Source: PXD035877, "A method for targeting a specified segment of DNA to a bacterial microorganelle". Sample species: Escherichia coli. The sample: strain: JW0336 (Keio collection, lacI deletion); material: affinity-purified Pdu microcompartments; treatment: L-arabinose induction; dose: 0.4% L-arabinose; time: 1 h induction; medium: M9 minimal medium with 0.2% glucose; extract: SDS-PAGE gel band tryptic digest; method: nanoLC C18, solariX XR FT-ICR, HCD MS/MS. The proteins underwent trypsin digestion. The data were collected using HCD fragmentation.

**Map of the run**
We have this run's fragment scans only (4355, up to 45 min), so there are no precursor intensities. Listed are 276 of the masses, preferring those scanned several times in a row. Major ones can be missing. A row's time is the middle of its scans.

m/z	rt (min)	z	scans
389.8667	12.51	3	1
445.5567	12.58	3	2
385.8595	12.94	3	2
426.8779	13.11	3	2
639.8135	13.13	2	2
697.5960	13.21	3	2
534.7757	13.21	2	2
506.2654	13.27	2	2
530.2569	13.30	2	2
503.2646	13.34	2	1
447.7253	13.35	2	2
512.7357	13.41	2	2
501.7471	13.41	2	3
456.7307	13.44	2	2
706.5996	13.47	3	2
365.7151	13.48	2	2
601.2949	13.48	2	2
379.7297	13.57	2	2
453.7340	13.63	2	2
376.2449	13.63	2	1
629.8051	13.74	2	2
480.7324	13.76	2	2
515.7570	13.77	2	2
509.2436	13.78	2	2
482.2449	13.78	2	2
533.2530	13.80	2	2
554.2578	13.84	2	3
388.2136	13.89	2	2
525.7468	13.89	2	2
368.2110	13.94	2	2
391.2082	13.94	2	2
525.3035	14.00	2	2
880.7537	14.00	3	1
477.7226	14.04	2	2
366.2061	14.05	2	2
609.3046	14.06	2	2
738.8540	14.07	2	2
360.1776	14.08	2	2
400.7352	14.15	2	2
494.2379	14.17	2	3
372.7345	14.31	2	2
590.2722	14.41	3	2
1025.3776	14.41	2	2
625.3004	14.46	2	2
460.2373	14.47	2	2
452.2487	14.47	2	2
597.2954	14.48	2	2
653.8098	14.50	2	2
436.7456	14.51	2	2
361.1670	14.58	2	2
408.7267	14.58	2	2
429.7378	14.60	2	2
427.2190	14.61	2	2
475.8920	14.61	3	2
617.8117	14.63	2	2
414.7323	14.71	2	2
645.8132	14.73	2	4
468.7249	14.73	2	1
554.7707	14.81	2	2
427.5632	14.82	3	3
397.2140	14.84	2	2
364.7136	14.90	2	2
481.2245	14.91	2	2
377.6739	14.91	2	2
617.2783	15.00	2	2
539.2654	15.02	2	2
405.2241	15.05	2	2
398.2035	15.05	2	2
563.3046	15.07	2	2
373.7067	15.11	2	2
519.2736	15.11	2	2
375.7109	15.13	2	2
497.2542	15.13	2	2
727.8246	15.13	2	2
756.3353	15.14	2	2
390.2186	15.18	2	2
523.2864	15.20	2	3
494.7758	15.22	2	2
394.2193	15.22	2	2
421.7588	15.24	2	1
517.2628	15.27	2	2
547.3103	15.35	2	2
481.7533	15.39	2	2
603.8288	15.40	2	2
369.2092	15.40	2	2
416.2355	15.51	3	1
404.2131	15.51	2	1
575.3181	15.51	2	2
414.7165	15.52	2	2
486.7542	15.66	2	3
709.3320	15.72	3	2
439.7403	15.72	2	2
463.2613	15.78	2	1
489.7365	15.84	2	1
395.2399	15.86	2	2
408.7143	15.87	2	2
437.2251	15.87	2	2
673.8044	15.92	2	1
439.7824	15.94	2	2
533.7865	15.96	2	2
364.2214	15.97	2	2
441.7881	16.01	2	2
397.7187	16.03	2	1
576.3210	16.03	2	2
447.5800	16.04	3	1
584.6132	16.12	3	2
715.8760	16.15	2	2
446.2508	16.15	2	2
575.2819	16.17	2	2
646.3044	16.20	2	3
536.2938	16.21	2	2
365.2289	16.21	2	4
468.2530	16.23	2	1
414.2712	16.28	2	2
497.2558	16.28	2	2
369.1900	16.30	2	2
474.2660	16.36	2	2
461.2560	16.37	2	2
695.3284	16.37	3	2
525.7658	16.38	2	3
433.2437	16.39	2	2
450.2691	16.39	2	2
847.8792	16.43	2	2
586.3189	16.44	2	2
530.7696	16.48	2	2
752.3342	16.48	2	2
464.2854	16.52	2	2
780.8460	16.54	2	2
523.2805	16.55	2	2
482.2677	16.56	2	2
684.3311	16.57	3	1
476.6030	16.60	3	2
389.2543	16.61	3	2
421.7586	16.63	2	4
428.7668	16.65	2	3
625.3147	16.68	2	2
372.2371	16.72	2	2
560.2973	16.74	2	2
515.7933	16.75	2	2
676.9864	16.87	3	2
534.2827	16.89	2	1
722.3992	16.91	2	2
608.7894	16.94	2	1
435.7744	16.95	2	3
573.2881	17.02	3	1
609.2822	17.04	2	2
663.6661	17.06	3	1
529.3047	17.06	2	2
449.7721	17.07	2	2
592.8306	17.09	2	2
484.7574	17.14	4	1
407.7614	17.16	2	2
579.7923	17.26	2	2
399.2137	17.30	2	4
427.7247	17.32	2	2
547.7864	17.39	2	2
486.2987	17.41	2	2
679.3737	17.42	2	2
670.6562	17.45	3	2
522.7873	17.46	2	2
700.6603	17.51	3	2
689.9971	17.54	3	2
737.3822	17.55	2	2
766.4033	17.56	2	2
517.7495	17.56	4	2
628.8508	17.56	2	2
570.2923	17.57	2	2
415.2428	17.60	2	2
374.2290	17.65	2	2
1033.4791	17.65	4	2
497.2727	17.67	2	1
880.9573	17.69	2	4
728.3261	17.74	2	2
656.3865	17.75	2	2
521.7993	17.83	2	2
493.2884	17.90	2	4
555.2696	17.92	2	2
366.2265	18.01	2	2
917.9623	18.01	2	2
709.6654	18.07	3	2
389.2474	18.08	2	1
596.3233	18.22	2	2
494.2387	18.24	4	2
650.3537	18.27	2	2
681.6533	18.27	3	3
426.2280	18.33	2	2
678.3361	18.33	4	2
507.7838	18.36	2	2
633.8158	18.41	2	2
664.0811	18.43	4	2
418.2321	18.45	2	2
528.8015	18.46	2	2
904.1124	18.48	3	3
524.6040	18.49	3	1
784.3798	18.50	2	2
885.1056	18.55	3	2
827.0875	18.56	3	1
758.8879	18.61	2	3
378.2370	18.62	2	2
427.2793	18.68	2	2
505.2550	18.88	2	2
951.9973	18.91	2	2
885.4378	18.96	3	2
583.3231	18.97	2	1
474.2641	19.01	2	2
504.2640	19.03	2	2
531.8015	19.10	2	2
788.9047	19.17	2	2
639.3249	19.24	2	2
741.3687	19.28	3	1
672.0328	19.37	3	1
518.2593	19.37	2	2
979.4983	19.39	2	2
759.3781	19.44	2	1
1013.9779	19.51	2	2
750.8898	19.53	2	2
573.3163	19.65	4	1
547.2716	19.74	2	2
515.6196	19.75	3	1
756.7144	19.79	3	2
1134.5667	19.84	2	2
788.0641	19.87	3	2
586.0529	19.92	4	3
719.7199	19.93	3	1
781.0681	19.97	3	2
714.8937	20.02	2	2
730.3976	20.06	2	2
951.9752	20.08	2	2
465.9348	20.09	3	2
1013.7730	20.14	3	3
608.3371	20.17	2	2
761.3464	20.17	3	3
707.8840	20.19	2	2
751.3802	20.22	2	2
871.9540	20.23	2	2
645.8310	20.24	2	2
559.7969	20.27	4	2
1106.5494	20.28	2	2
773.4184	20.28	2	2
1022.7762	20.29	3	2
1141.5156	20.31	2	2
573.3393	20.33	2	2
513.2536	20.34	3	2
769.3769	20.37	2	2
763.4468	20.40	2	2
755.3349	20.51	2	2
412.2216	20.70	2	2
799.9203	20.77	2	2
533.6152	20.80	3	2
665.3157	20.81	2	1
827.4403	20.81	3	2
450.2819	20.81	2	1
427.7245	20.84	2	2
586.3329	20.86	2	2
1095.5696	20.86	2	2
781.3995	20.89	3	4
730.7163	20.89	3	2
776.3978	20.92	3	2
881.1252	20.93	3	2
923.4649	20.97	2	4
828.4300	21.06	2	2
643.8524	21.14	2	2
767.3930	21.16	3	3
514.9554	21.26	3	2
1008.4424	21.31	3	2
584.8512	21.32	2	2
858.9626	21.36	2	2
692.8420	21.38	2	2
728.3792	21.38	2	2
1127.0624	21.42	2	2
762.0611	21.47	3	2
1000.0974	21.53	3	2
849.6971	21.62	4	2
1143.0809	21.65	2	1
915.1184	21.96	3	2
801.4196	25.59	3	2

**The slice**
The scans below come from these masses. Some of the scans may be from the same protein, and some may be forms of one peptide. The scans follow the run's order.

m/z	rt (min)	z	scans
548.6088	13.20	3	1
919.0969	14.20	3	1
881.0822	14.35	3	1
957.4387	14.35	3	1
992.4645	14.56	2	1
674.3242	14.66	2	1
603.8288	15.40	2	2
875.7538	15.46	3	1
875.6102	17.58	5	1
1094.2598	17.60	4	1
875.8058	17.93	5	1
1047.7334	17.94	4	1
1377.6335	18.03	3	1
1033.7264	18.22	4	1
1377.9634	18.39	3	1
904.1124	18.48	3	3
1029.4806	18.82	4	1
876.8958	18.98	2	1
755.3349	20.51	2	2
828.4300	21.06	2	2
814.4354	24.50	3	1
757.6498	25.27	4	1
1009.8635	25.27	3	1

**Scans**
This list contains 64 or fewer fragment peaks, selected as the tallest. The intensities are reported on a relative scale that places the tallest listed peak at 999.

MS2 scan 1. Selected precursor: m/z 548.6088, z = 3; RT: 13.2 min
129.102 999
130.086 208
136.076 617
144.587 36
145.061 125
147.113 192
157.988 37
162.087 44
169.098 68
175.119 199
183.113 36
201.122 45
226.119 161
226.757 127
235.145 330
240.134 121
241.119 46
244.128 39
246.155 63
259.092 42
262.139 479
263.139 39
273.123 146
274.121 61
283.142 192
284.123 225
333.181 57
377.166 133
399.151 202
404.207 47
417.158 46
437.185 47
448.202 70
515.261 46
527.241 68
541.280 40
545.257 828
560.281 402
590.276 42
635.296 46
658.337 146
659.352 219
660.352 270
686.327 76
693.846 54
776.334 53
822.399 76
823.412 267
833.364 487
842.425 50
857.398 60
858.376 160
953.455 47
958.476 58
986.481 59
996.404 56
Assigned peaks: 129.102 (y(1)-H2O), 130.086 (y(1)-NH3), 147.113 (y(1)), 240.134 (b(2)-H2O), 241.119 (b(2)-NH3), 244.128 (y(2)-H2O), 262.139 (y(2)), 284.123 (internal PAD), 377.166 (y(3)), 399.151 (internal PADD), 448.202 (y(4)), 515.261 (y(10)++), 527.241 (y(5)-H2O), 541.280 (b(10)-H2O++), 545.257 (y(5)), 635.296 (y(12)-H2O++), 658.337 (y(6)), 686.327 (b(6)), 693.846 (y(13)++), 858.376 (b(8)), 958.476 (y(9)), 986.481 (b(9))
Likeliest peptide: KQ[Deamidated]VEEAGDKLPADDK (confidence 0.98)
From: Chaperone protein DnaK (dnaK, P0A6Z0)

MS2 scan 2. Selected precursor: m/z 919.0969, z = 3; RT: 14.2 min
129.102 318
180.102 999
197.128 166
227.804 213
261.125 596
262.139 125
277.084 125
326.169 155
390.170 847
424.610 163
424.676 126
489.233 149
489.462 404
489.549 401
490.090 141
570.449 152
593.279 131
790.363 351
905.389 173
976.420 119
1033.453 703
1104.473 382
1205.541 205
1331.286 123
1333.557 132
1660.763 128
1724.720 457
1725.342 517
Assigned peaks: 197.128 (b(2)-CH4SO), 261.125 (b(2)), 262.139 (y(2)), 277.084 (internal M[Oxidation]E), 326.169 (b(3)-CH4SO), 390.170 (b(3)), 790.363 (y(8)), 905.389 (y(9)), 976.420 (y(10)), 1033.453 (y(11)), 1104.473 (y(12)), 1205.541 (y(13)), 1660.763 (y(17))
Likeliest peptide: LM[Oxidation]EIAQQQHAQQQTAGADASANNAKD (confidence 0.90)
From: Chaperone protein DnaK (dnaK, P0A6Z0)

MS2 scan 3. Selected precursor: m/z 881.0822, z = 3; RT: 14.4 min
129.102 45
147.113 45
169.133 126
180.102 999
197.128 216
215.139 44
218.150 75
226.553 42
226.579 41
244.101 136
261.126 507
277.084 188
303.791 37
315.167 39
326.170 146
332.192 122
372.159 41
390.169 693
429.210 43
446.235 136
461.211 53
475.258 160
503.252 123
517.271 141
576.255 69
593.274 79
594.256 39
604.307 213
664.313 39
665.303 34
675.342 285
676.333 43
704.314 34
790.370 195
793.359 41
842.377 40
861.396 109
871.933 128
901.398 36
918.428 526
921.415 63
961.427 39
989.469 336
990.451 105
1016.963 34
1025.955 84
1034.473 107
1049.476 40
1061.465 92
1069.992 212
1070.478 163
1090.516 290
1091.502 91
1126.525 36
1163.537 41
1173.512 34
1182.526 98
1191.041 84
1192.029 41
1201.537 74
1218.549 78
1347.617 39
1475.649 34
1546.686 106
Compared with scan 2, the neutral mass is about 114.04 Da lighter. The peaks in common include that scan's b(2) and b(3). Shifted by that mass: that scan's y(17) to 1546.686 (y(16) here).
Assigned peaks: 129.102 (y(1)-H2O), 147.113 (y(1)), 197.128 (b(2)-CH4SO), 218.150 (y(2)), 261.126 (b(2)), 277.084 (internal M[Oxidation]E), 315.167 (y(3)-NH3), 326.170 (b(3)-CH4SO), 332.192 (y(3)), 372.159 (b(3)-H2O), 390.169 (b(3)), 429.210 (y(4)-NH3), 446.235 (y(4)), 475.258 (a(4)), 503.252 (b(4)), 517.271 (y(5)), 604.307 (y(6)), 665.303 (y(14)-H2O++), 675.342 (y(7)), 790.370 (y(8)), 842.377 (y(17)++), 861.396 (y(9)), 901.398 (y(10)-NH3), 918.428 (y(10)), 961.427 (y(19)-H2O++), 989.469 (y(11)), 1025.955 (y(20)-NH3++), 1034.473 (y(20)++), 1061.465 (y(21)-NH3++), 1069.992 (y(21)++), 1090.516 (y(12)), 1126.525 (y(22)++), 1182.526 (y(23)-NH3++), 1191.041 (y(23)++), 1201.537 (y(13)-NH3), 1218.549 (y(13)), 1347.617 (y(14)), 1475.649 (y(15)), 1546.686 (y(16))
Likeliest peptide: LM[Oxidation]EIAQQQHAQQ[Deamidated]QTAGADASANNAK (confidence 0.65); alternatively LM[Oxidation]EIAQQQHAQ[Deamidated]QQTAGADASANNAK (confidence 0.15); alternatively LM[Oxidation]EIAQQQHAQQQ[Deamidated]TAGADASANNAK (confidence 0.15)
Positional isomers that this scan does not fully resolve.
From: Chaperone protein DnaK (dnaK, P0A6Z0)

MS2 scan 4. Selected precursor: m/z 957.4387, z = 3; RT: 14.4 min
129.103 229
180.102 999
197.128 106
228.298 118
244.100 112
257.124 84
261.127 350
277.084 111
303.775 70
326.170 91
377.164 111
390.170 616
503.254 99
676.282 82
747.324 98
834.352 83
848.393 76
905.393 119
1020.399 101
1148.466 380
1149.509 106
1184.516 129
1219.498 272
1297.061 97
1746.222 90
Relative to scan 2, the neutral mass is about 115.03 Da heavier. Recurring here: scan 2's b(2) and b(3). Moved by the same mass: scan 2's y(2) to 377.164 (y(3) here), y(8) to 905.393 (y(9) here), y(9) to 1020.399 (y(10) here), y(11) to 1148.466 (y(12) here), y(12) to 1219.498 (y(13) here).
Assigned peaks: 197.128 (b(2)-CH4SO), 257.124 (internal QQ), 261.127 (b(2)), 277.084 (internal M[Oxidation]E), 326.170 (b(3)-CH4SO), 377.164 (y(3)), 390.170 (b(3)), 503.254 (b(4)), 676.282 (y(6)), 747.324 (y(7)), 834.352 (y(8)), 905.393 (y(9)), 1020.399 (y(10)), 1148.466 (y(12)), 1149.509 (b(10)-NH3), 1184.516 (y(23)++), 1219.498 (y(13)), 1297.061 (y(25)-NH3++)
Likeliest peptide: LM[Oxidation]EIAQQQHAQQQTAGADASANNAKDD (confidence 0.90)
From: Chaperone protein DnaK (dnaK, P0A6Z0)

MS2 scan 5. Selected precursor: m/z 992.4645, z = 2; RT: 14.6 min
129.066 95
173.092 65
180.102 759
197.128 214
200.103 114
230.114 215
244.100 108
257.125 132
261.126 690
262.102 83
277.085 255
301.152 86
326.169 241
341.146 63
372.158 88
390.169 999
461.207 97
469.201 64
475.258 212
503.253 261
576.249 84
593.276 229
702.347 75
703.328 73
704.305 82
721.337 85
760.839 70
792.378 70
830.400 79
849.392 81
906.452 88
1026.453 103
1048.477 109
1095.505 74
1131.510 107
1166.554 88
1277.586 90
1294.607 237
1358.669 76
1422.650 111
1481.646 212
Compared with scan 2, this peptide measures about 771.35 Da lighter. The peaks in common include scan 2's b(2) and b(3). Moved by the same mass: that scan's y(11) to 262.102 (y(3) here).
Assigned peaks: 129.066 (internal AG), 173.092 (internal TA), 197.128 (b(2)-CH4SO), 200.103 (internal AQ), 230.114 (internal QT), 257.125 (internal QQ), 261.126 (b(2)), 262.102 (y(3)), 277.085 (internal M[Oxidation]E), 326.169 (b(3)-CH4SO), 372.158 (b(3)-H2O), 390.169 (b(3)), 461.207 (internal M[Oxidation]EIA), 475.258 (a(4)), 503.253 (b(4)), 702.347 (b(6)), 703.328 (b(12)-NH3++), 830.400 (b(7)), 1026.453 (y(10)), 1095.505 (b(9)), 1166.554 (b(10)), 1277.586 (b(11)-NH3), 1294.607 (b(11)), 1358.669 (b(12)-CH4SO), 1422.650 (b(12)), 1481.646 (y(14))
Likeliest peptide: LM[Oxidation]EIAQQQHAQQQTAGAD (confidence 0.99)
From: Chaperone protein DnaK (dnaK, P0A6Z0)

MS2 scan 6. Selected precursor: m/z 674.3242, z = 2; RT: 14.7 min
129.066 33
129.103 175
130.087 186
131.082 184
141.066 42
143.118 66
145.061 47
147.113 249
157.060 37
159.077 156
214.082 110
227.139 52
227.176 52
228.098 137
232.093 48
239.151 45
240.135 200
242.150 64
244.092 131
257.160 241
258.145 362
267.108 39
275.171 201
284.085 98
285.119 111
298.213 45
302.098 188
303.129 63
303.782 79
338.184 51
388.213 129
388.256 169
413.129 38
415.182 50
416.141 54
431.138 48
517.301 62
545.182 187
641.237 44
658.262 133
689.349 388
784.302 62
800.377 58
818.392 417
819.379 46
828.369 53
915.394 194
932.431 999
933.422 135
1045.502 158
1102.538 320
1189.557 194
Assigned peaks: 129.103 (y(1)-H2O), 130.087 (y(1)-NH3), 131.082 (a(2)), 141.066 (b(2)-H2O), 145.061 (internal SG), 147.113 (y(1)), 159.077 (b(2)), 214.082 (internal SSG-H2O), 228.098 (b(3)-H2O), 232.093 (internal SSG), 242.150 (internal IQ), 244.092 (internal NE), 257.160 (y(2)-H2O), 258.145 (y(2)-NH3), 275.171 (y(2)), 285.119 (b(4)-H2O), 302.098 (internal ED[Carbamidomethyl]), 303.129 (b(4)), 388.256 (y(3)), 413.129 (internal ED[Carbamidomethyl]E-H2O), 415.182 (internal D[Carbamidomethyl]EI), 416.141 (internal NED[Carbamidomethyl]), 431.138 (internal ED[Carbamidomethyl]E), 517.301 (y(4)), 545.182 (internal NED[Carbamidomethyl]E), 689.349 (y(5)), 800.377 (y(6)-H2O), 818.392 (y(6)), 915.394 (y(7)-NH3), 932.431 (y(7)), 1102.538 (y(9)), 1189.557 (y(10))
Likeliest peptide: ASSGLNED[Carbamidomethyl]EIQK (confidence 0.65); alternatively something else (confidence 0.35)
From: Chaperone protein DnaK (dnaK, P0A6Z0), if the peptide is right

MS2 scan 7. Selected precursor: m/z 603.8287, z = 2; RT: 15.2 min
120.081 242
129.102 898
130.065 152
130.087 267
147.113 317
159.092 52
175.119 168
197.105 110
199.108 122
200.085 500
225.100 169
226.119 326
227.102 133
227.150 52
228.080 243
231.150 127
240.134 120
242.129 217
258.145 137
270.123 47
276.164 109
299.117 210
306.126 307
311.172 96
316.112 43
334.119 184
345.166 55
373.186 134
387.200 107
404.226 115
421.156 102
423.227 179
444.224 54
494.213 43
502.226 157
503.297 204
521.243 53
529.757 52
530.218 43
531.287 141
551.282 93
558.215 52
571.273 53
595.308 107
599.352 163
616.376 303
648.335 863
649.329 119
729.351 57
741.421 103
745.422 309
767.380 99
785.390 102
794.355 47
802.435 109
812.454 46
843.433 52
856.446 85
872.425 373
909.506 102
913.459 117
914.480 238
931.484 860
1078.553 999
Assigned peaks: 120.081 (immonium F), 175.119 (y(1)), 276.164 (y(2)), 387.200 (y(3)-NH3), 404.226 (y(3)), 444.224 (b(3)-H2O), 503.297 (y(4)), 595.308 (parent-NH3++), 599.352 (y(5)-NH3), 616.376 (y(5)), 745.422 (y(6)), 913.459 (y(7)-H2O), 931.484 (b(7)), 1078.553 (y(8))
Likeliest peptide: KFE[Carbamidomethyl]ELVQTR (confidence 0.75); alternatively something else (confidence 0.25)
From: Chaperone protein DnaK (dnaK, P0A6Z0), if the peptide is right

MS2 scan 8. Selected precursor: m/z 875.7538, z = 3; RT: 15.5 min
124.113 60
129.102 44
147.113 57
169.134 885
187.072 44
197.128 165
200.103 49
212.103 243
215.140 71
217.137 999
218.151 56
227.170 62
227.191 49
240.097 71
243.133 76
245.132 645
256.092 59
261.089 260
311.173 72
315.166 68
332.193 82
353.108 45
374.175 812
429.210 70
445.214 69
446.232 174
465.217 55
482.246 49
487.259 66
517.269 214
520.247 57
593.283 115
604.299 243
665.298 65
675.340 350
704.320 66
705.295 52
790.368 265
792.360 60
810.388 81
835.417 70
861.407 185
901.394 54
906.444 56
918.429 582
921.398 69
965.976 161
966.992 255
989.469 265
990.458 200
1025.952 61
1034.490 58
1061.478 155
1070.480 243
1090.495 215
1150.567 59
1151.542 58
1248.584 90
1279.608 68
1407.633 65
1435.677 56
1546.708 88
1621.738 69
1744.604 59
Assigned peaks: 129.102 (y(1)-H2O), 147.113 (y(1)), 187.072 (internal AD), 200.103 (internal AQ), 215.140 (internal EI-CO), 217.137 (a(2)), 218.151 (y(2)), 243.133 (internal EI), 245.132 (b(2)), 261.089 (internal ME), 315.166 (y(3)-NH3), 332.193 (y(3)), 374.175 (b(3)), 429.210 (y(4)-NH3), 445.214 (internal MEIA), 446.232 (y(4)), 465.217 (internal QQHA), 487.259 (b(4)), 517.269 (y(5)), 604.299 (y(6)), 665.298 (y(14)-NH3++), 675.340 (y(7)), 790.368 (y(8)), 810.388 (b(14)-NH3++), 861.407 (y(9)), 901.394 (y(10)-NH3), 918.429 (y(10)), 989.469 (y(11)), 1025.952 (y(20)-NH3++), 1061.478 (y(21)-NH3++), 1150.567 (b(10)), 1279.608 (b(11)), 1546.708 (y(16))
Likeliest peptide: LMEIAQQQHAQ[Deamidated]QQTAGADASANNAK (confidence 0.80); alternatively something else (confidence 0.20)
From: Chaperone protein DnaK (dnaK, P0A6Z0), if the peptide is right

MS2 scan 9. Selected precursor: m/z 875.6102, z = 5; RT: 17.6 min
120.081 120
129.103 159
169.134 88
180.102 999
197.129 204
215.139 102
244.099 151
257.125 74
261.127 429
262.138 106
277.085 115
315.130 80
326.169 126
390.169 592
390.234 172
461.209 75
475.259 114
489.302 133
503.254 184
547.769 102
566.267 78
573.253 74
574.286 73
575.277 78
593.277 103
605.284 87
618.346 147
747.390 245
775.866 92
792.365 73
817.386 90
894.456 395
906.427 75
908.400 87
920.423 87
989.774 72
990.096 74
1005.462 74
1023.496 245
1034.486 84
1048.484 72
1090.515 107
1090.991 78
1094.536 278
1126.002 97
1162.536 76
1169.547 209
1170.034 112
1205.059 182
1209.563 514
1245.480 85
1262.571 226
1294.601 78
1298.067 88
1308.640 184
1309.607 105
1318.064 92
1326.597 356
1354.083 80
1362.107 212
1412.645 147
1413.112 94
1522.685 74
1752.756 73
Relative to scan 4, the neutral mass is about 1503.72 Da heavier. The peaks in common include that scan's b(2), b(3) and b(4).
Assigned peaks: 120.081 (immonium F), 129.103 (y(1)-H2O), 197.129 (b(2)-CH4SO), 257.125 (internal QQ), 261.127 (b(2)), 262.138 (y(2)), 277.085 (internal M[Oxidation]E), 315.130 (internal AGAD), 326.169 (b(3)-CH4SO), 390.169 (b(3)), 390.234 (y(3)), 475.259 (a(4)), 489.302 (y(4)), 503.254 (b(4)), 547.769 (y(9)++), 574.286 (b(5)), 575.277 (b(10)-NH3++), 605.284 (y(10)++), 618.346 (y(5)), 747.390 (y(6)), 775.866 (b(13)++), 817.386 (b(14)-H2O++), 894.456 (y(7)), 908.400 (y(26)+++), 989.774 (b(28)+++), 1023.496 (y(8)), 1090.515 (y(19)++), 1094.536 (y(9)), 1126.002 (y(20)++), 1169.547 (y(21)++), 1205.059 (y(22)++), 1209.563 (y(10)), 1262.571 (y(23)++), 1294.601 (b(11)), 1298.067 (y(24)++), 1308.640 (y(11)), 1318.064 (y(25)-NH3++), 1326.597 (y(25)++), 1362.107 (y(26)++), 1412.645 (y(27)++), 1752.756 (y(15))
Likeliest peptide: LM[Oxidation]EIAQQQHAQQQTAGADASANNAKDDDVVDAEFEEVKDK (confidence 0.99)
From: Chaperone protein DnaK (dnaK, P0A6Z0)

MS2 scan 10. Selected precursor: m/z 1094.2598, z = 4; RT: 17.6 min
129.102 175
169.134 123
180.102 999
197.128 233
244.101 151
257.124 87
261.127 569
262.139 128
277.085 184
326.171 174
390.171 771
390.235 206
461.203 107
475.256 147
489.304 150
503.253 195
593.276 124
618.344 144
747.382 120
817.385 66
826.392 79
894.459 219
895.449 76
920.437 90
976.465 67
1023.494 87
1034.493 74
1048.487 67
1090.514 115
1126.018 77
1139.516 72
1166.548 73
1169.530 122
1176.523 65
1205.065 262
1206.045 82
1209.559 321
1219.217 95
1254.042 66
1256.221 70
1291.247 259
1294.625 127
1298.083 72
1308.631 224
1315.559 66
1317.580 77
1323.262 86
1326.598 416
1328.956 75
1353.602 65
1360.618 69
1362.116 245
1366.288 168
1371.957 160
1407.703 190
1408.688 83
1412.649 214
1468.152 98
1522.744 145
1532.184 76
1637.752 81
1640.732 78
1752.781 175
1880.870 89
The same neutral mass as scan 9, in a different charge state and at about the same time. Shared peaks include scan 9's y(19)++, y(20)++, y(21)++, y(22)++, y(24)++, y(25)++, y(26)++ and y(27)++.
Assigned peaks: 129.102 (y(1)-H2O), 197.128 (b(2)-CH4SO), 257.124 (internal QQ), 261.127 (b(2)), 262.139 (y(2)), 277.085 (internal M[Oxidation]E), 326.171 (b(3)-CH4SO), 390.171 (b(3)), 390.235 (y(3)), 461.203 (internal M[Oxidation]EIA), 475.256 (a(4)), 489.304 (y(4)), 503.253 (b(4)), 618.344 (y(5)), 747.382 (y(6)), 817.385 (b(14)-H2O++), 826.392 (b(14)++), 894.459 (y(7)), 976.465 (y(17)++), 1023.494 (y(8)), 1090.514 (y(19)++), 1126.018 (y(20)++), 1139.516 (y(32)+++), 1166.548 (b(10)), 1169.530 (y(21)++), 1205.065 (y(22)++), 1209.559 (y(10)), 1254.042 (y(23)-NH3++), 1291.247 (y(36)+++), 1294.625 (b(11)), 1298.083 (y(24)++), 1308.631 (y(11)), 1317.580 (y(25)-H2O++), 1326.598 (y(25)++), 1328.956 (b(37)+++), 1353.602 (y(26)-NH3++), 1360.618 (b(26)-NH3++), 1362.116 (y(26)++), 1371.957 (y(38)+++), 1407.703 (y(12)), 1412.649 (y(27)++), 1468.152 (y(28)-NH3++), 1522.744 (y(13)), 1532.184 (y(29)-NH3++), 1637.752 (y(14)), 1640.732 (b(31)++), 1752.781 (y(15)), 1880.870 (y(16))
Likeliest peptide: LM[Oxidation]EIAQQQHAQQQTAGADASANNAKDDDVVDAEFEEVKDK (confidence 0.99)
From: Chaperone protein DnaK (dnaK, P0A6Z0)

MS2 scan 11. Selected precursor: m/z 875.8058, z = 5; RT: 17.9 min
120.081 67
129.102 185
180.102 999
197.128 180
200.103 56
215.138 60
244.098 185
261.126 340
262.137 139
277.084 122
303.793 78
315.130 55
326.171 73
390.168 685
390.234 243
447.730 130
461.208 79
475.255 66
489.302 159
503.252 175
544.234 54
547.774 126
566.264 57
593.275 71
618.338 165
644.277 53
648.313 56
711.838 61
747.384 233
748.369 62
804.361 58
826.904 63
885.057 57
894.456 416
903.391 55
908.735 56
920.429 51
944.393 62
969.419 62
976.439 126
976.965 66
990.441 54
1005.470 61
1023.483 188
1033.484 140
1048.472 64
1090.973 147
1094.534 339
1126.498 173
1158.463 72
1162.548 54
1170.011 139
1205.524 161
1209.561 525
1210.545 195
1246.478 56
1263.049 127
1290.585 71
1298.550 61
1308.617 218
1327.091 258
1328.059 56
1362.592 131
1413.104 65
Relative to scan 9, this peptide measures about 0.98 Da heavier. Shared peaks include that scan's y(5), y(6), y(7), y(8), y(9), y(9)++, y(10) and y(11). Moved by the same mass, divided by the ion's charge: that scan's y(20)++ to 1126.498, y(21)++ to 1170.011, y(22)++ to 1205.524, y(23)++ to 1263.049, y(24)++ to 1298.550.
Assigned peaks: 120.081 (immonium F), 129.102 (y(1)-H2O), 197.128 (b(2)-CH4SO), 200.103 (internal AQ), 261.126 (b(2)), 262.137 (y(2)), 277.084 (internal M[Oxidation]E), 315.130 (internal AGAD), 326.171 (b(3)-CH4SO), 390.168 (b(3)), 390.234 (y(3)), 447.730 (y(7)++), 475.255 (a(4)), 489.302 (y(4)), 503.252 (b(4)), 547.774 (y(9)++), 618.338 (y(5)), 711.838 (b(12)++), 747.384 (y(6)), 885.057 (y(25)+++), 894.456 (y(7)), 908.735 (y(26)+++), 976.439 (y(17)++), 1005.470 (y(8)-H2O), 1023.483 (y(8)), 1033.484 (y(18)++), 1090.973 (y(19)++), 1094.534 (y(9)), 1126.498 (y(20)++), 1170.011 (y(21)++), 1205.524 (y(22)++), 1209.561 (y(10)), 1263.049 (y(23)++), 1298.550 (y(24)++), 1308.617 (y(11)), 1327.091 (y(25)++), 1362.592 (y(26)++), 1413.104 (y(27)++)
Likeliest peptide: LM[Oxidation]EIAQQQHAQQQTAGADASAN[Deamidated]NAKDDDVVDAEFEEVKDK (confidence 0.70); alternatively LM[Oxidation]EIAQQQHAQQQTAGADASANN[Deamidated]AKDDDVVDAEFEEVKDK (confidence 0.25)
Positional isomers that this scan does not fully resolve.
From: Chaperone protein DnaK (dnaK, P0A6Z0)

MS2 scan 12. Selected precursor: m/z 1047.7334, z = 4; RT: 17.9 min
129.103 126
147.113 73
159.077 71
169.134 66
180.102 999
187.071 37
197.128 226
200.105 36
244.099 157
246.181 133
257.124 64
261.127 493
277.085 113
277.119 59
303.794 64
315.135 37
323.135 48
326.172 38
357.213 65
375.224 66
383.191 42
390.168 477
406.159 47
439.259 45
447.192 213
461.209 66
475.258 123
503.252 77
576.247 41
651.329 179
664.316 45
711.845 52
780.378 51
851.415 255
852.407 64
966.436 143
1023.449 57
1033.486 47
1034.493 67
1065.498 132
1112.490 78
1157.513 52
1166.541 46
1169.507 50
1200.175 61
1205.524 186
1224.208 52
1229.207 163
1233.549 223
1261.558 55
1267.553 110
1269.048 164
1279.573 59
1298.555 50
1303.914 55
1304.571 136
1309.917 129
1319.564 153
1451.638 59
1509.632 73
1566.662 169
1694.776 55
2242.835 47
Assigned peaks: 129.103 (y(1)-H2O), 147.113 (y(1)), 159.077 (internal AS), 187.071 (internal AD), 197.128 (b(2)-CH4SO), 200.105 (internal AQ), 246.181 (y(2)), 257.124 (internal QQ), 261.127 (b(2)), 277.085 (internal M[Oxidation]E), 277.119 (internal EF), 326.172 (y(5)++), 357.213 (y(3)-H2O), 375.224 (y(3)), 390.168 (b(3)), 406.159 (internal EFE), 475.258 (a(4)), 503.252 (b(4)), 651.329 (y(5)), 711.845 (b(12)++), 780.378 (y(6)), 851.415 (y(7)), 966.436 (y(8)), 1065.498 (y(9)), 1166.541 (b(10)), 1169.507 (y(21)++), 1205.524 (y(33)+++), 1229.207 (y(34)+++), 1233.549 (y(23)++), 1269.048 (y(24)++), 1309.917 (y(36)+++), 1451.638 (y(12)), 1566.662 (y(13)), 1694.776 (y(14))
Likeliest peptide: LM[Oxidation]EIAQQQHAQQQTAGADASANNAKDD[Carbamidomethyl]DVVDAEFEEVK (confidence 0.30); alternatively LM[Oxidation]EIAQQQHAQQQTAGADASANNAKDDD[Carbamidomethyl]VVDAEFEEVK (confidence 0.30); alternatively LM[Oxidation]EIAQQQHAQQQTAGADASANNAKD[Carbamidomethyl]DDVVDAEFEEVK (confidence 0.05); alternatively something else (confidence 0.35)
Positional isomers that this scan does not fully resolve.
From: Chaperone protein DnaK (dnaK, P0A6Z0), if the peptide is right

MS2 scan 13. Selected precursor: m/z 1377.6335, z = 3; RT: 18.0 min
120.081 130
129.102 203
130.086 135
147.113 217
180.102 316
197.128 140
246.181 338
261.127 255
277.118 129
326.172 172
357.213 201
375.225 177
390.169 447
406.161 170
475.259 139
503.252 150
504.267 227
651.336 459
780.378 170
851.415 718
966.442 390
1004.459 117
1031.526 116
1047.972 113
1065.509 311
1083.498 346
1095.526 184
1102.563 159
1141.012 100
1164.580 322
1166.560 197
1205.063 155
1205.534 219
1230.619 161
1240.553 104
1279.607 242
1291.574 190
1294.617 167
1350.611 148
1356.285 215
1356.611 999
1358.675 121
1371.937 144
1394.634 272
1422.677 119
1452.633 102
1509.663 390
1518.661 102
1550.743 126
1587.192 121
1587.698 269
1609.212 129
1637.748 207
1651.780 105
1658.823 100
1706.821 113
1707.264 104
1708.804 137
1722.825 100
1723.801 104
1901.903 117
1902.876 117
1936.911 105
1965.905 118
Compared with scan 10, this peptide measures about 243.13 Da lighter. Shared peaks include that scan's b(2), b(3), b(4), b(10) and b(11). Moved by the same mass: scan 10's y(7) to 651.336 (y(5) here), y(8) to 780.378 (y(6) here), y(10) to 966.442 (y(8) here), y(11) to 1065.509 (y(9) here), y(12) to 1164.580 (y(10) here).
Assigned peaks: 120.081 (immonium F), 129.102 (y(1)-H2O), 130.086 (y(1)-NH3), 147.113 (y(1)), 197.128 (b(2)-CH4SO), 246.181 (y(2)), 261.127 (b(2)), 277.118 (internal EF), 326.172 (y(5)++), 357.213 (y(3)-H2O), 375.225 (y(3)), 390.169 (b(3)), 406.161 (internal EFE), 475.259 (a(4)), 503.252 (b(4)), 504.267 (y(4)), 651.336 (y(5)), 780.378 (y(6)), 851.415 (y(7)), 966.442 (y(8)), 1004.459 (y(18)++), 1031.526 (b(9)-CH4SO), 1047.972 (y(19)++), 1065.509 (y(9)), 1083.498 (y(20)++), 1095.526 (b(9)), 1102.563 (b(10)-CH4SO), 1141.012 (y(21)++), 1164.580 (y(10)), 1166.560 (b(10)), 1230.619 (b(11)-CH4SO), 1240.553 (y(24)++), 1279.607 (y(11)), 1294.617 (b(11)), 1358.675 (b(12)-CH4SO), 1394.634 (y(12)), 1422.677 (b(12)), 1509.663 (y(13)), 1550.743 (b(13)), 1637.748 (y(14)), 1651.780 (b(14)), 1658.823 (b(15)-CH4SO), 1708.804 (y(15)), 1722.825 (b(15)), 1901.903 (b(18)-CH4SO), 1965.905 (b(18))
Likeliest peptide: LM[Oxidation]EIAQQQHAQQQTAGADASANNAKDDDVVDAEFEEVK (confidence 0.99)
From: Chaperone protein DnaK (dnaK, P0A6Z0)

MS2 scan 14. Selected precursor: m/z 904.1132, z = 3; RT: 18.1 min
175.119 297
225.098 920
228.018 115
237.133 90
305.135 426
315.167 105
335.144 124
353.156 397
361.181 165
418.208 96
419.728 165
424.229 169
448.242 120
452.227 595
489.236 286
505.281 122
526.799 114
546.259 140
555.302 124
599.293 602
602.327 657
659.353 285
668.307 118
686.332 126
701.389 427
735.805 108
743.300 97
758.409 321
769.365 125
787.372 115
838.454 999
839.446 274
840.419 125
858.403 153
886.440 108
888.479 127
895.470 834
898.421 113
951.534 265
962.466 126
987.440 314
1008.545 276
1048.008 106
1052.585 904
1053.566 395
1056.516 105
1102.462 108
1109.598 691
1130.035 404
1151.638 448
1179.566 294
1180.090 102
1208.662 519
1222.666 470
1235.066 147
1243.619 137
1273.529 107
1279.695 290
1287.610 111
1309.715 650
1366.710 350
Assigned peaks: 175.119 (y(1)), 225.098 (b(2)), 237.133 (internal HV), 315.167 (internal SQV), 335.144 (b(3)-H2O), 353.156 (b(3)), 361.181 (y(3)), 419.728 (y(7)++), 424.229 (a(4)), 452.227 (b(4)), 489.236 (y(4)), 526.799 (y(9)++), 599.293 (b(5)), 602.327 (y(5)), 668.307 (b(6)-H2O), 686.332 (b(6)), 701.389 (y(6)), 735.805 (b(13)-H2O++), 769.365 (b(7)-H2O), 787.372 (b(7)), 838.454 (y(7)), 858.403 (b(8)), 898.421 (parent-NH3+++), 951.534 (y(8)), 962.466 (y(17)++), 987.440 (b(9)), 1048.008 (y(19)-NH3++), 1052.585 (y(9)), 1056.516 (y(19)++), 1130.035 (y(20)++), 1151.638 (y(10)), 1179.566 (y(21)++), 1222.666 (y(11)), 1243.619 (y(22)++), 1273.529 (b(11)), 1309.715 (y(12))
Likeliest peptide: HSQVFSTAED[Carbamidomethyl]NQSAVTIHVLQGER (confidence 0.60); alternatively HSQVFSTAEDNQSAVTIH[Carbamidomethyl]VLQGER (confidence 0.05); alternatively HSQVFSTAE[Carbamidomethyl]DNQSAVTIHVLQGER (confidence 0.05); alternatively something else (confidence 0.30)
Positional isomers that this scan does not fully resolve.
From: Chaperone protein DnaK (dnaK, P0A6Z0), if the peptide is right

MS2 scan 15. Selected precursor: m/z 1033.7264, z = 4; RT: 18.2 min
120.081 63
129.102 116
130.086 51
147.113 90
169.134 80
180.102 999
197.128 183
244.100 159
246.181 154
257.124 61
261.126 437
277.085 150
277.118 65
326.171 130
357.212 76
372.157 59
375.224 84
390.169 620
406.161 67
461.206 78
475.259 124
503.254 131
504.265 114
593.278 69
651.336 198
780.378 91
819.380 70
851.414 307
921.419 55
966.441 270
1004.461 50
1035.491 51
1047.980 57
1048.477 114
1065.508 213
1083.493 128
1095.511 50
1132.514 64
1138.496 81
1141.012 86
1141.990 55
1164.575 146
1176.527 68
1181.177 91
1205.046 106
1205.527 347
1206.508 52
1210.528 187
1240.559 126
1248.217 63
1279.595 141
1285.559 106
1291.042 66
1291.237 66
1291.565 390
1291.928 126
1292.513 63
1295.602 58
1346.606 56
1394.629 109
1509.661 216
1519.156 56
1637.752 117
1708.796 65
Assigned peaks: 120.081 (immonium F), 129.102 (y(1)-H2O), 130.086 (y(1)-NH3), 147.113 (y(1)), 197.128 (b(2)-CH4SO), 246.181 (y(2)), 257.124 (internal QQ), 261.126 (b(2)), 277.085 (internal M[Oxidation]E), 277.118 (internal EF), 326.171 (y(5)++), 357.212 (y(3)-H2O), 372.157 (b(3)-H2O), 375.224 (y(3)), 390.169 (b(3)), 406.161 (internal EFE), 461.206 (internal M[Oxidation]EIA), 475.259 (a(4)), 503.254 (b(4)), 504.265 (y(4)), 651.336 (y(5)), 780.378 (y(6)), 819.380 (y(14)++), 851.414 (y(7)), 966.441 (y(8)), 1004.461 (y(18)++), 1047.980 (y(19)++), 1048.477 (y(9)-NH3), 1065.508 (y(9)), 1083.493 (y(20)++), 1095.511 (b(9)), 1141.012 (y(21)++), 1164.575 (y(10)), 1176.527 (y(22)++), 1205.046 (y(23)++), 1240.559 (y(24)++), 1279.595 (y(11)), 1295.602 (b(11)), 1346.606 (y(26)-NH3++), 1394.629 (y(12)), 1509.661 (y(13)), 1637.752 (y(14)), 1708.796 (y(15))
Likeliest peptide: LM[Oxidation]EIAQQQHAQ[Deamidated]QQTAGADASANNAKDDDVVDAEFEEVK (confidence 0.35); alternatively LM[Oxidation]EIAQQQHAQQQTAGADASANNAKDDDVVDAEFEEVK with an M+1 precursor (confidence 0.15); alternatively LM[Oxidation]EIAQQ[Deamidated]QHAQQQTAGADASANNAKDDDVVDAEFEEVK (confidence 0.15); alternatively LM[Oxidation]EIAQ[Deamidated]QQHAQQQTAGADASANNAKDDDVVDAEFEEVK (confidence 0.15); alternatively something else (confidence 0.20)
From: Chaperone protein DnaK (dnaK, P0A6Z0), if the peptide is right

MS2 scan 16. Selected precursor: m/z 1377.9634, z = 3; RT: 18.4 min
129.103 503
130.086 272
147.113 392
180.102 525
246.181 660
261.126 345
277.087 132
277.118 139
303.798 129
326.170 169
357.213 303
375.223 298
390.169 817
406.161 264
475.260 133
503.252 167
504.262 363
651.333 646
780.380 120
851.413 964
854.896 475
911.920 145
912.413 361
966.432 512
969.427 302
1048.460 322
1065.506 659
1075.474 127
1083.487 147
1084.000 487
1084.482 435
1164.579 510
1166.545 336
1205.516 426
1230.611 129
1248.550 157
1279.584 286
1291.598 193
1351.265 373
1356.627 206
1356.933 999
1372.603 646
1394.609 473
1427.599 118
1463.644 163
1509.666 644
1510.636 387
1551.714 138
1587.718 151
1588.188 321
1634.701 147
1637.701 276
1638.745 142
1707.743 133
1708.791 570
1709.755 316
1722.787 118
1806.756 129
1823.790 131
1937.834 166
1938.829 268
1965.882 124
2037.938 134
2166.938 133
Assigned peaks: 129.103 (y(1)-H2O), 130.086 (y(1)-NH3), 147.113 (y(1)), 246.181 (y(2)), 261.126 (b(2)), 277.087 (internal M[Oxidation]E), 277.118 (internal EF), 326.170 (y(5)++), 357.213 (y(3)-H2O), 375.223 (y(3)), 390.169 (b(3)), 406.161 (internal EFE), 475.260 (a(4)), 503.252 (b(4)), 504.262 (y(4)), 651.333 (y(5)), 780.380 (y(6)), 851.413 (y(7)), 854.896 (y(15)++), 912.413 (y(16)++), 966.432 (y(8)), 969.427 (y(17)++), 1048.460 (y(19)++), 1065.506 (y(9)), 1075.474 (y(20)-NH3++), 1084.000 (y(20)++), 1164.579 (y(10)), 1166.545 (b(10)), 1205.516 (y(23)++), 1230.611 (b(11)-CH4SO), 1279.584 (y(11)), 1356.627 (parent-CH4SO+++), 1394.609 (y(12)), 1509.666 (y(13)), 1510.636 (y(29)-NH3++), 1587.718 (y(30)++), 1708.791 (y(15)), 1806.756 (y(16)-NH3), 1823.790 (y(16)), 1937.834 (y(17)), 1938.829 (y(17) 13C), 1965.882 (b(18)), 2166.938 (y(20))
Likeliest peptide: LM[Oxidation]EIAQQQHAQQQTAGADASANN[Deamidated]AKDDDVVDAEFEEVK (confidence 0.40); alternatively LM[Oxidation]EIAQQQHAQQQTAGADASAN[Deamidated]NAKDDDVVDAEFEEVK (confidence 0.25); alternatively LM[Oxidation]EIAQQQHAQQQ[Deamidated]TAGADASANNAKDDDVVDAEFEEVK (confidence 0.10); alternatively LM[Oxidation]EIAQQQHAQQ[Deamidated]QTAGADASANNAKDDDVVDAEFEEVK (confidence 0.05); alternatively something else (confidence 0.20)
Positional isomers that this scan does not fully resolve.
From: Chaperone protein DnaK (dnaK, P0A6Z0)

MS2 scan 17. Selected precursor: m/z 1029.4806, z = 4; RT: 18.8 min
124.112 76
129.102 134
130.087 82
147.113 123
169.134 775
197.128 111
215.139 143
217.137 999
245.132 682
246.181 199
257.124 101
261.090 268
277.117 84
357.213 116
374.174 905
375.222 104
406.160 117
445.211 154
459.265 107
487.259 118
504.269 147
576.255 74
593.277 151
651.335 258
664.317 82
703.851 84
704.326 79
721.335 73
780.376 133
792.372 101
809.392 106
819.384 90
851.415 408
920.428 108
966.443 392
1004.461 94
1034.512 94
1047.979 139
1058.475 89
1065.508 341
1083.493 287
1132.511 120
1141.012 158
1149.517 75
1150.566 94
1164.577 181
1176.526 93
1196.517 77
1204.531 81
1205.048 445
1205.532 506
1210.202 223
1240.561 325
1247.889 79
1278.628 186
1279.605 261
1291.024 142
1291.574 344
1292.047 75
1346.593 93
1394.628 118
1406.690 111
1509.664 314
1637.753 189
Against scan 13, this peptide measures about 15.99 Da lighter. Recurring here: scan 13's y(12), y(13), y(14), y(18)++, y(19)++, y(20)++, y(21)++ and y(24)++. Shifted by that mass: that scan's b(3) to 374.174, b(4) to 487.259, b(10) to 1150.566, b(11) to 1278.628, b(12) to 1406.690.
Assigned peaks: 129.102 (y(1)-H2O), 130.087 (y(1)-NH3), 147.113 (y(1)), 217.137 (a(2)), 245.132 (b(2)), 246.181 (y(2)), 257.124 (internal QQ), 261.090 (internal ME), 277.117 (internal EF), 357.213 (y(3)-H2O), 374.174 (b(3)), 375.222 (y(3)), 406.160 (internal EFE), 445.211 (internal MEIA), 459.265 (a(4)), 487.259 (b(4)), 504.269 (y(4)), 651.335 (y(5)), 703.851 (b(12)++), 780.376 (y(6)), 809.392 (b(14)-H2O++), 819.384 (y(14)++), 851.415 (y(7)), 966.443 (y(8)), 1004.461 (y(18)++), 1047.979 (y(19)++), 1058.475 (y(30)+++), 1065.508 (y(9)), 1083.493 (y(20)++), 1132.511 (y(21)-NH3++), 1141.012 (y(21)++), 1150.566 (b(10)), 1164.577 (y(10)), 1176.526 (y(22)++), 1196.517 (y(23)-NH3++), 1204.531 (b(34)+++), 1205.048 (y(23)++), 1210.202 (y(34)+++), 1240.561 (y(24)++), 1278.628 (b(11)), 1279.605 (y(11)), 1346.593 (y(26)-NH3++), 1394.628 (y(12)), 1406.690 (b(12)), 1509.664 (y(13)), 1637.753 (y(14))
Likeliest peptide: LMEIAQQQHAQQQTAGADASANNAKDDDVVDAEFEEVK (confidence 0.99)
From: Chaperone protein DnaK (dnaK, P0A6Z0)

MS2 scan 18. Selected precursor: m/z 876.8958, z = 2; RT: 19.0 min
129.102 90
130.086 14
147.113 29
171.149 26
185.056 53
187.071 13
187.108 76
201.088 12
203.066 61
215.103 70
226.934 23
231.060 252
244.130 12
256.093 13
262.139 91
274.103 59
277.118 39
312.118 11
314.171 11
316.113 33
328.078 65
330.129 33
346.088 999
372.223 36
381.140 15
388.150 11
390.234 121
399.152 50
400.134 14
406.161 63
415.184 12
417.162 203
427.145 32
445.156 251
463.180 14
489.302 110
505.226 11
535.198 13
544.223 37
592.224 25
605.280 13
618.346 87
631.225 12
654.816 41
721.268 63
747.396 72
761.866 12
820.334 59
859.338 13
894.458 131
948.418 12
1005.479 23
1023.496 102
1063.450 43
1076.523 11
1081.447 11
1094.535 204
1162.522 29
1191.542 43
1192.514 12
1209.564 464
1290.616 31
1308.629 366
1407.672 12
Relative to scan 10, the neutral mass is about 2621.23 Da lighter. Shared peaks include that scan's y(2), y(3), y(4), y(5), y(7), y(8), y(10) and y(11).
Assigned peaks: 129.102 (y(1)-H2O), 130.086 (y(1)-NH3), 147.113 (y(1)), 187.071 (internal DA), 187.108 (internal DV-CO), 201.088 (internal AE), 203.066 (a(2)), 215.103 (internal DV), 231.060 (b(2)), 244.130 (y(2)-H2O), 262.139 (y(2)), 277.118 (internal EF), 314.171 (internal DVV), 316.113 (internal DAE), 328.078 (b(3)-H2O), 330.129 (internal DDV), 346.088 (b(3)), 372.223 (y(3)-H2O), 388.150 (internal EFE-H2O), 390.234 (y(3)), 406.161 (internal EFE), 415.184 (internal VDAE), 417.162 (a(4)), 427.145 (b(4)-H2O), 445.156 (b(4)), 463.180 (internal DAEF), 489.302 (y(4)), 505.226 (internal FEEV), 544.223 (b(5)), 605.280 (y(10)++), 618.346 (y(5)), 654.816 (y(11)++), 761.866 (y(13)++), 859.338 (b(8)), 894.458 (y(7)), 1005.479 (y(8)-H2O), 1023.496 (y(8)), 1076.523 (y(9)-H2O), 1094.535 (y(9)), 1191.542 (y(10)-H2O), 1209.564 (y(10)), 1290.616 (y(11)-H2O), 1308.629 (y(11))
Likeliest peptide: DDDVVDAEFEEVKDK (confidence 0.99)
From: Chaperone protein DnaK (dnaK, P0A6Z0)

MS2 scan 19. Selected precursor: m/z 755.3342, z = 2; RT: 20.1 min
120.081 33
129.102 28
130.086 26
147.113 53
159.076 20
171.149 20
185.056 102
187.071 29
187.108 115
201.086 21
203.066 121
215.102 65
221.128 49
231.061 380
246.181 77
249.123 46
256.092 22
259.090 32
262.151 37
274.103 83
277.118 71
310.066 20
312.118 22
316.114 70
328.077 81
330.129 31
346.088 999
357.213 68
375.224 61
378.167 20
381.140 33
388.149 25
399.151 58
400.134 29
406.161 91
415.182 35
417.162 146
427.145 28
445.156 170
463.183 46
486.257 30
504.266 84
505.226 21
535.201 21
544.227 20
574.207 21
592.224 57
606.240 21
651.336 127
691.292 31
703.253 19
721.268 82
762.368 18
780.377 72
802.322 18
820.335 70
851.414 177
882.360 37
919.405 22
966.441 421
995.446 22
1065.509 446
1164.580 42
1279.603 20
Compared with scan 18, this peptide measures about 243.12 Da lighter. Recurring here: scan 18's b(2), b(3), b(4), b(5) and y(1). Moved by the same mass: scan 18's y(4) to 246.181 (y(2) here), y(5) to 375.224 (y(3) here), y(7) to 651.336 (y(5) here), y(8) to 780.377 (y(6) here), y(9) to 851.414 (y(7) here).
Assigned peaks: 120.081 (immonium F), 129.102 (y(1)-H2O), 130.086 (y(1)-NH3), 147.113 (y(1)), 159.076 (internal DA-CO), 187.071 (internal DA), 187.108 (internal DV-CO), 201.086 (internal AE), 203.066 (a(2)), 215.102 (internal DV), 231.061 (b(2)), 246.181 (y(2)), 249.123 (internal EF-CO), 277.118 (internal EF), 316.114 (internal DAE), 328.077 (b(3)-H2O), 330.129 (internal DDV), 346.088 (b(3)), 357.213 (y(3)-H2O), 375.224 (y(3)), 388.149 (internal EFE-H2O), 406.161 (internal EFE), 415.182 (internal VDAE), 417.162 (a(4)), 427.145 (b(4)-H2O), 445.156 (b(4)), 463.183 (internal DAEF), 486.257 (y(4)-H2O), 504.266 (y(4)), 505.226 (internal FEEV), 535.201 (internal EFEE), 544.227 (b(5)), 651.336 (y(5)), 762.368 (y(6)-H2O), 780.377 (y(6)), 851.414 (y(7)), 966.441 (y(8)), 1065.509 (y(9)), 1164.580 (y(10)), 1279.603 (y(11))
Likeliest peptide: DDDVVDAEFEEVK (confidence 0.99)
From: Chaperone protein DnaK (dnaK, P0A6Z0)

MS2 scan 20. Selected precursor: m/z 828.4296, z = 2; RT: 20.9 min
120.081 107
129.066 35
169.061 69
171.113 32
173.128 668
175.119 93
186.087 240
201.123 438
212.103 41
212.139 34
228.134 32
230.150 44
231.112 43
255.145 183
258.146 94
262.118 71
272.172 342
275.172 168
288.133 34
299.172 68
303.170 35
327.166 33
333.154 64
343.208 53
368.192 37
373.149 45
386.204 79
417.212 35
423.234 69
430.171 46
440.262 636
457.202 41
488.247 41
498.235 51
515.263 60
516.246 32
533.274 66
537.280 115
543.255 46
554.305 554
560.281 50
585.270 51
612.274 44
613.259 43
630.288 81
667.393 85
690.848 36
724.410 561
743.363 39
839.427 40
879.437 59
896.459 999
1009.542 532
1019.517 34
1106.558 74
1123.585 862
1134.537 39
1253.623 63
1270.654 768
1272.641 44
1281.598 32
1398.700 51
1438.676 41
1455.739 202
Assigned peaks: 120.081 (immonium F), 171.113 (internal LG), 173.128 (a(2)), 175.119 (y(1)), 186.087 (internal GQ), 201.123 (b(2)), 212.103 (internal NP), 228.134 (internal NL), 230.150 (a(3)), 255.145 (y(2)-NH3), 258.146 (b(3)), 262.118 (internal FN), 272.172 (y(2)), 299.172 (internal LGQ), 333.154 (internal GQF), 343.208 (y(3)), 368.192 (b(4)-H2O), 386.204 (b(4)), 423.234 (y(4)-NH3), 440.262 (y(4)), 457.202 (internal NLD[Carbamidomethyl]G), 515.263 (b(5)-H2O), 516.246 (b(5)-NH3), 533.274 (b(5)), 537.280 (y(5)-NH3), 554.305 (y(5)), 630.288 (b(6)-NH3), 667.393 (y(6)), 724.410 (y(7)), 879.437 (y(8)-NH3), 896.459 (y(8)), 1009.542 (y(9)), 1106.558 (y(10)-NH3), 1123.585 (y(10)), 1253.623 (y(11)-NH3), 1270.654 (y(11)), 1398.700 (y(12)), 1455.739 (y(13))
Likeliest peptide: SLGQFNLD[Carbamidomethyl]GINPAPR (confidence 0.75); alternatively something else (confidence 0.25)
From: Chaperone protein DnaK (dnaK, P0A6Z0), if the peptide is right

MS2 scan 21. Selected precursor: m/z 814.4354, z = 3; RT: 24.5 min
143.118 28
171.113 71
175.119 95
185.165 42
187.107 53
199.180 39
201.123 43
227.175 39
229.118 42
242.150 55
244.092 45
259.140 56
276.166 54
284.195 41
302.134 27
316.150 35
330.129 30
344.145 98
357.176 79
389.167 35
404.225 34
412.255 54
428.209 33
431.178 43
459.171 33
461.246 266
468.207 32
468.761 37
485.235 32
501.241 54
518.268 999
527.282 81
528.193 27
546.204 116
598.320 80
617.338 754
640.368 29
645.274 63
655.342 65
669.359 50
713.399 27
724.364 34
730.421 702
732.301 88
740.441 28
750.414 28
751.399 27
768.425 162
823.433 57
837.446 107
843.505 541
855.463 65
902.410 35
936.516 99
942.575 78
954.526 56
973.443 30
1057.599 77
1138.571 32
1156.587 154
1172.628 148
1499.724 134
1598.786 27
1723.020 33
Assigned peaks: 143.118 (a(2)), 171.113 (b(2)), 175.119 (y(1)), 187.107 (internal SV), 199.180 (internal IL-CO), 201.123 (internal LS), 227.175 (internal IL), 229.118 (internal DI), 242.150 (internal LQ), 244.092 (internal QD), 259.140 (y(2)-NH3), 276.166 (y(2)), 284.195 (b(3)), 302.134 (internal VSD), 316.150 (internal SDI), 330.129 (internal DDV), 344.145 (internal DID), 357.176 (internal LQD), 389.167 (internal SVSD), 404.225 (y(3)), 412.255 (b(4)), 431.178 (internal SDID), 459.171 (internal DIDD), 461.246 (y(4)), 501.241 (y(5)-NH3), 518.268 (y(5)), 527.282 (b(5)), 598.320 (b(6)), 617.338 (y(6)), 655.342 (b(7)), 713.399 (y(7)-NH3), 730.421 (y(7)), 750.414 (b(8)-H2O), 751.399 (b(8)-NH3), 768.425 (b(8)), 837.446 (y(16)++), 843.505 (y(8)), 855.463 (b(9)), 936.516 (b(10)-H2O), 942.575 (y(9)), 954.526 (b(10)), 1057.599 (y(10)), 1138.571 (b(12)-H2O), 1156.587 (b(12)), 1172.628 (y(11)), 1499.724 (b(15)), 1598.786 (b(16))
Likeliest peptide: VALQDAGLSVSDIDDVILVGGQTR (confidence 0.99)
From: Chaperone protein DnaK (dnaK, P0A6Z0)

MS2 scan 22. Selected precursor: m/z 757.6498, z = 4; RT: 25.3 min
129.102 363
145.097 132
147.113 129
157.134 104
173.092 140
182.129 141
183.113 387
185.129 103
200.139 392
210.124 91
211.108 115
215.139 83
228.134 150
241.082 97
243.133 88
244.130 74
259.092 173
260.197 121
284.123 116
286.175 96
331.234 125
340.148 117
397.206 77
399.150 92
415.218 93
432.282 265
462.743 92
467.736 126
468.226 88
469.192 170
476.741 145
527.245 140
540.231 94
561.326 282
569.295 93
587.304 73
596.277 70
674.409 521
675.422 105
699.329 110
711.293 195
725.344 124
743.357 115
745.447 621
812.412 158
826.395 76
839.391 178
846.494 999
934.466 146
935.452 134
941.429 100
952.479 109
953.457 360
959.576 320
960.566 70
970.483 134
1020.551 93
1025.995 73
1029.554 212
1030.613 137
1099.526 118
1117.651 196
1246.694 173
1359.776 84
Assigned peaks: 129.102 (y(1)-H2O), 145.097 (internal TA-CO), 147.113 (y(1)), 157.134 (internal AI-CO), 173.092 (internal TA), 185.129 (internal AI), 200.139 (a(2)), 210.124 (b(2)-H2O), 211.108 (b(2)-NH3), 215.139 (internal LT), 228.134 (b(2)), 241.082 (internal EE-H2O), 243.133 (internal IE), 244.130 (internal DK), 259.092 (internal EE), 260.197 (y(2)), 284.123 (internal PAD), 286.175 (internal TAI), 331.234 (y(3)), 340.148 (b(3)-NH3), 397.206 (internal LPAD), 399.150 (internal PADD), 415.218 (internal TAIE), 432.282 (y(4)), 469.192 (b(4)-NH3), 476.741 (b(9)-H2O++), 527.245 (internal PADDK), 540.231 (b(5)-NH3), 561.326 (y(5)), 674.409 (y(6)), 711.293 (b(7)-H2O), 745.447 (y(7)), 826.395 (b(16)-NH3++), 839.391 (b(8)-H2O), 846.494 (y(8)), 952.479 (b(9)-H2O), 953.457 (b(9)-NH3), 959.576 (y(9)), 970.483 (b(9)), 1020.551 (y(20)-H2O++), 1025.995 (b(20)-H2O++), 1029.554 (y(20)++), 1030.613 (y(10)), 1117.651 (y(11)), 1246.694 (y(12)), 1359.776 (y(13))
Likeliest peptide: QVEEAGDKLPADDKTAIESALTALETALK (confidence 0.99)
From: Chaperone protein DnaK (dnaK, P0A6Z0)

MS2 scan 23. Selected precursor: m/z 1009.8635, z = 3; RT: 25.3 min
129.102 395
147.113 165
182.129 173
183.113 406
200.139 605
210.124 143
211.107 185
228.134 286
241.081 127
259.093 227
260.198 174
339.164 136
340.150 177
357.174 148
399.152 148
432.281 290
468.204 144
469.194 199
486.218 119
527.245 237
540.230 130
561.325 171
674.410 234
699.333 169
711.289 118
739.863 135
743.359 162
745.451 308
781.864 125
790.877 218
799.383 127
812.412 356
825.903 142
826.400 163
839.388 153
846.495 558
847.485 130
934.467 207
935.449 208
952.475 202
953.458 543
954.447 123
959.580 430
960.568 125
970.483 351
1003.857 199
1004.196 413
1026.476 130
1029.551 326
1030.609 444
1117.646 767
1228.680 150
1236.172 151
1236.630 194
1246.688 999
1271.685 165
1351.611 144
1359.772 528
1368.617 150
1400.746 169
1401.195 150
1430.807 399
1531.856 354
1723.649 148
The same neutral mass as scan 22, at another charge and at about the same time. Recurring here: that scan's y(7), y(8), y(9), y(10), y(11), y(12), y(13) and y(20)++.
Assigned peaks: 129.102 (y(1)-H2O), 147.113 (y(1)), 200.139 (a(2)), 210.124 (b(2)-H2O), 211.107 (b(2)-NH3), 228.134 (b(2)), 241.081 (internal EE-H2O), 259.093 (internal EE), 260.198 (y(2)), 339.164 (b(3)-H2O), 340.150 (b(3)-NH3), 357.174 (b(3)), 399.152 (internal PADD), 432.281 (y(4)), 468.204 (b(4)-H2O), 469.194 (b(4)-NH3), 486.218 (b(4)), 527.245 (internal PADDK), 540.230 (b(5)-NH3), 561.325 (y(5)), 674.410 (y(6)), 711.289 (b(7)-H2O), 739.863 (b(14)-H2O++), 745.451 (y(7)), 790.877 (b(15)-NH3++), 799.383 (b(15)++), 825.903 (b(16)-H2O++), 826.400 (b(16)-NH3++), 839.388 (b(8)-H2O), 846.495 (y(8)), 952.475 (b(9)-H2O), 953.458 (b(9)-NH3), 959.580 (y(9)), 970.483 (b(9)), 1003.857 (parent-H2O+++), 1004.196 (parent-NH3+++), 1029.551 (y(20)++), 1030.609 (y(10)), 1117.646 (y(11)), 1228.680 (y(12)-H2O), 1236.172 (y(24)++), 1246.688 (y(12)), 1271.685 (y(25)++), 1351.611 (b(13)-NH3), 1359.772 (y(13)), 1368.617 (b(13)), 1430.807 (y(14)), 1531.856 (y(15))
Likeliest peptide: QVEEAGDKLPADDKTAIESALTALETALK (confidence 0.99)
From: Chaperone protein DnaK (dnaK, P0A6Z0)

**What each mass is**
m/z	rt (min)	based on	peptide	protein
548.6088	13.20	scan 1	KQ[Deamidated]VEEAGDKLPADDK	dnaK
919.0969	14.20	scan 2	LM[Oxidation]EIAQQQHAQQQTAGADASANNAKD	dnaK
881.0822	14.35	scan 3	LM[Oxidation]EIAQQQHAQQ[Deamidated]QTAGADASANNAK (site uncertain)	dnaK
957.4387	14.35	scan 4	LM[Oxidation]EIAQQQHAQQQTAGADASANNAKDD	dnaK
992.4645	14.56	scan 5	LM[Oxidation]EIAQQQHAQQQTAGAD	dnaK
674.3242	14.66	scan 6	ASSGLNED[Carbamidomethyl]EIQK (uncertain)	dnaK, if the peptide is right
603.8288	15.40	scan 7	KFE[Carbamidomethyl]ELVQTR (uncertain)	dnaK, if the peptide is right
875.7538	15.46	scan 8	LMEIAQQQHAQ[Deamidated]QQTAGADASANNAK (uncertain)	dnaK, if the peptide is right
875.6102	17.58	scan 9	LM[Oxidation]EIAQQQHAQQQTAGADASANNAKDDDVVDAEFEEVKDK	dnaK
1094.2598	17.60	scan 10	LM[Oxidation]EIAQQQHAQQQTAGADASANNAKDDDVVDAEFEEVKDK	dnaK
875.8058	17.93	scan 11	LM[Oxidation]EIAQQQHAQQQTAGADASAN[Deamidated]NAKDDDVVDAEFEEVKDK (site uncertain)	dnaK
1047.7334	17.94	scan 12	LM[Oxidation]EIAQQQHAQQQTAGADASANNAKDD[Carbamidomethyl]DVVDAEFEEVK (only a guess)	dnaK, if the peptide is right
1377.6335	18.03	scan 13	LM[Oxidation]EIAQQQHAQQQTAGADASANNAKDDDVVDAEFEEVK	dnaK
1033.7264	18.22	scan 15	LM[Oxidation]EIAQQQHAQ[Deamidated]QQTAGADASANNAKDDDVVDAEFEEVK (only a guess)	dnaK, if the peptide is right
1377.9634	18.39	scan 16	LM[Oxidation]EIAQQQHAQQQTAGADASANN[Deamidated]AKDDDVVDAEFEEVK (site uncertain)	dnaK
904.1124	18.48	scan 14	HSQVFSTAED[Carbamidomethyl]NQSAVTIHVLQGER (uncertain)	dnaK, if the peptide is right
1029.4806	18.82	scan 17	LMEIAQQQHAQQQTAGADASANNAKDDDVVDAEFEEVK	dnaK
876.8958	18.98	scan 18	DDDVVDAEFEEVKDK	dnaK
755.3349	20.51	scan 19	DDDVVDAEFEEVK	dnaK
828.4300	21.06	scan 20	SLGQFNLD[Carbamidomethyl]GINPAPR (uncertain)	dnaK, if the peptide is right
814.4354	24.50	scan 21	VALQDAGLSVSDIDDVILVGGQTR	dnaK
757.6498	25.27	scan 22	QVEEAGDKLPADDKTAIESALTALETALK	dnaK
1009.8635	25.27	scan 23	QVEEAGDKLPADDKTAIESALTALETALK	dnaK

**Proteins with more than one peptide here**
- Scans 1, 2, 3, 4, 5, 9, 10, 11, 13, 16, 17, 18, 19, 21, 22 and 23: 11 peptides of Chaperone protein DnaK (dnaK, P0A6Z0). These scans cover residues 322-345, 548-577 and 598-637 of its 638 residues. Scans 6, 7, 8, 12, 14, 15 and 20 may belong here too.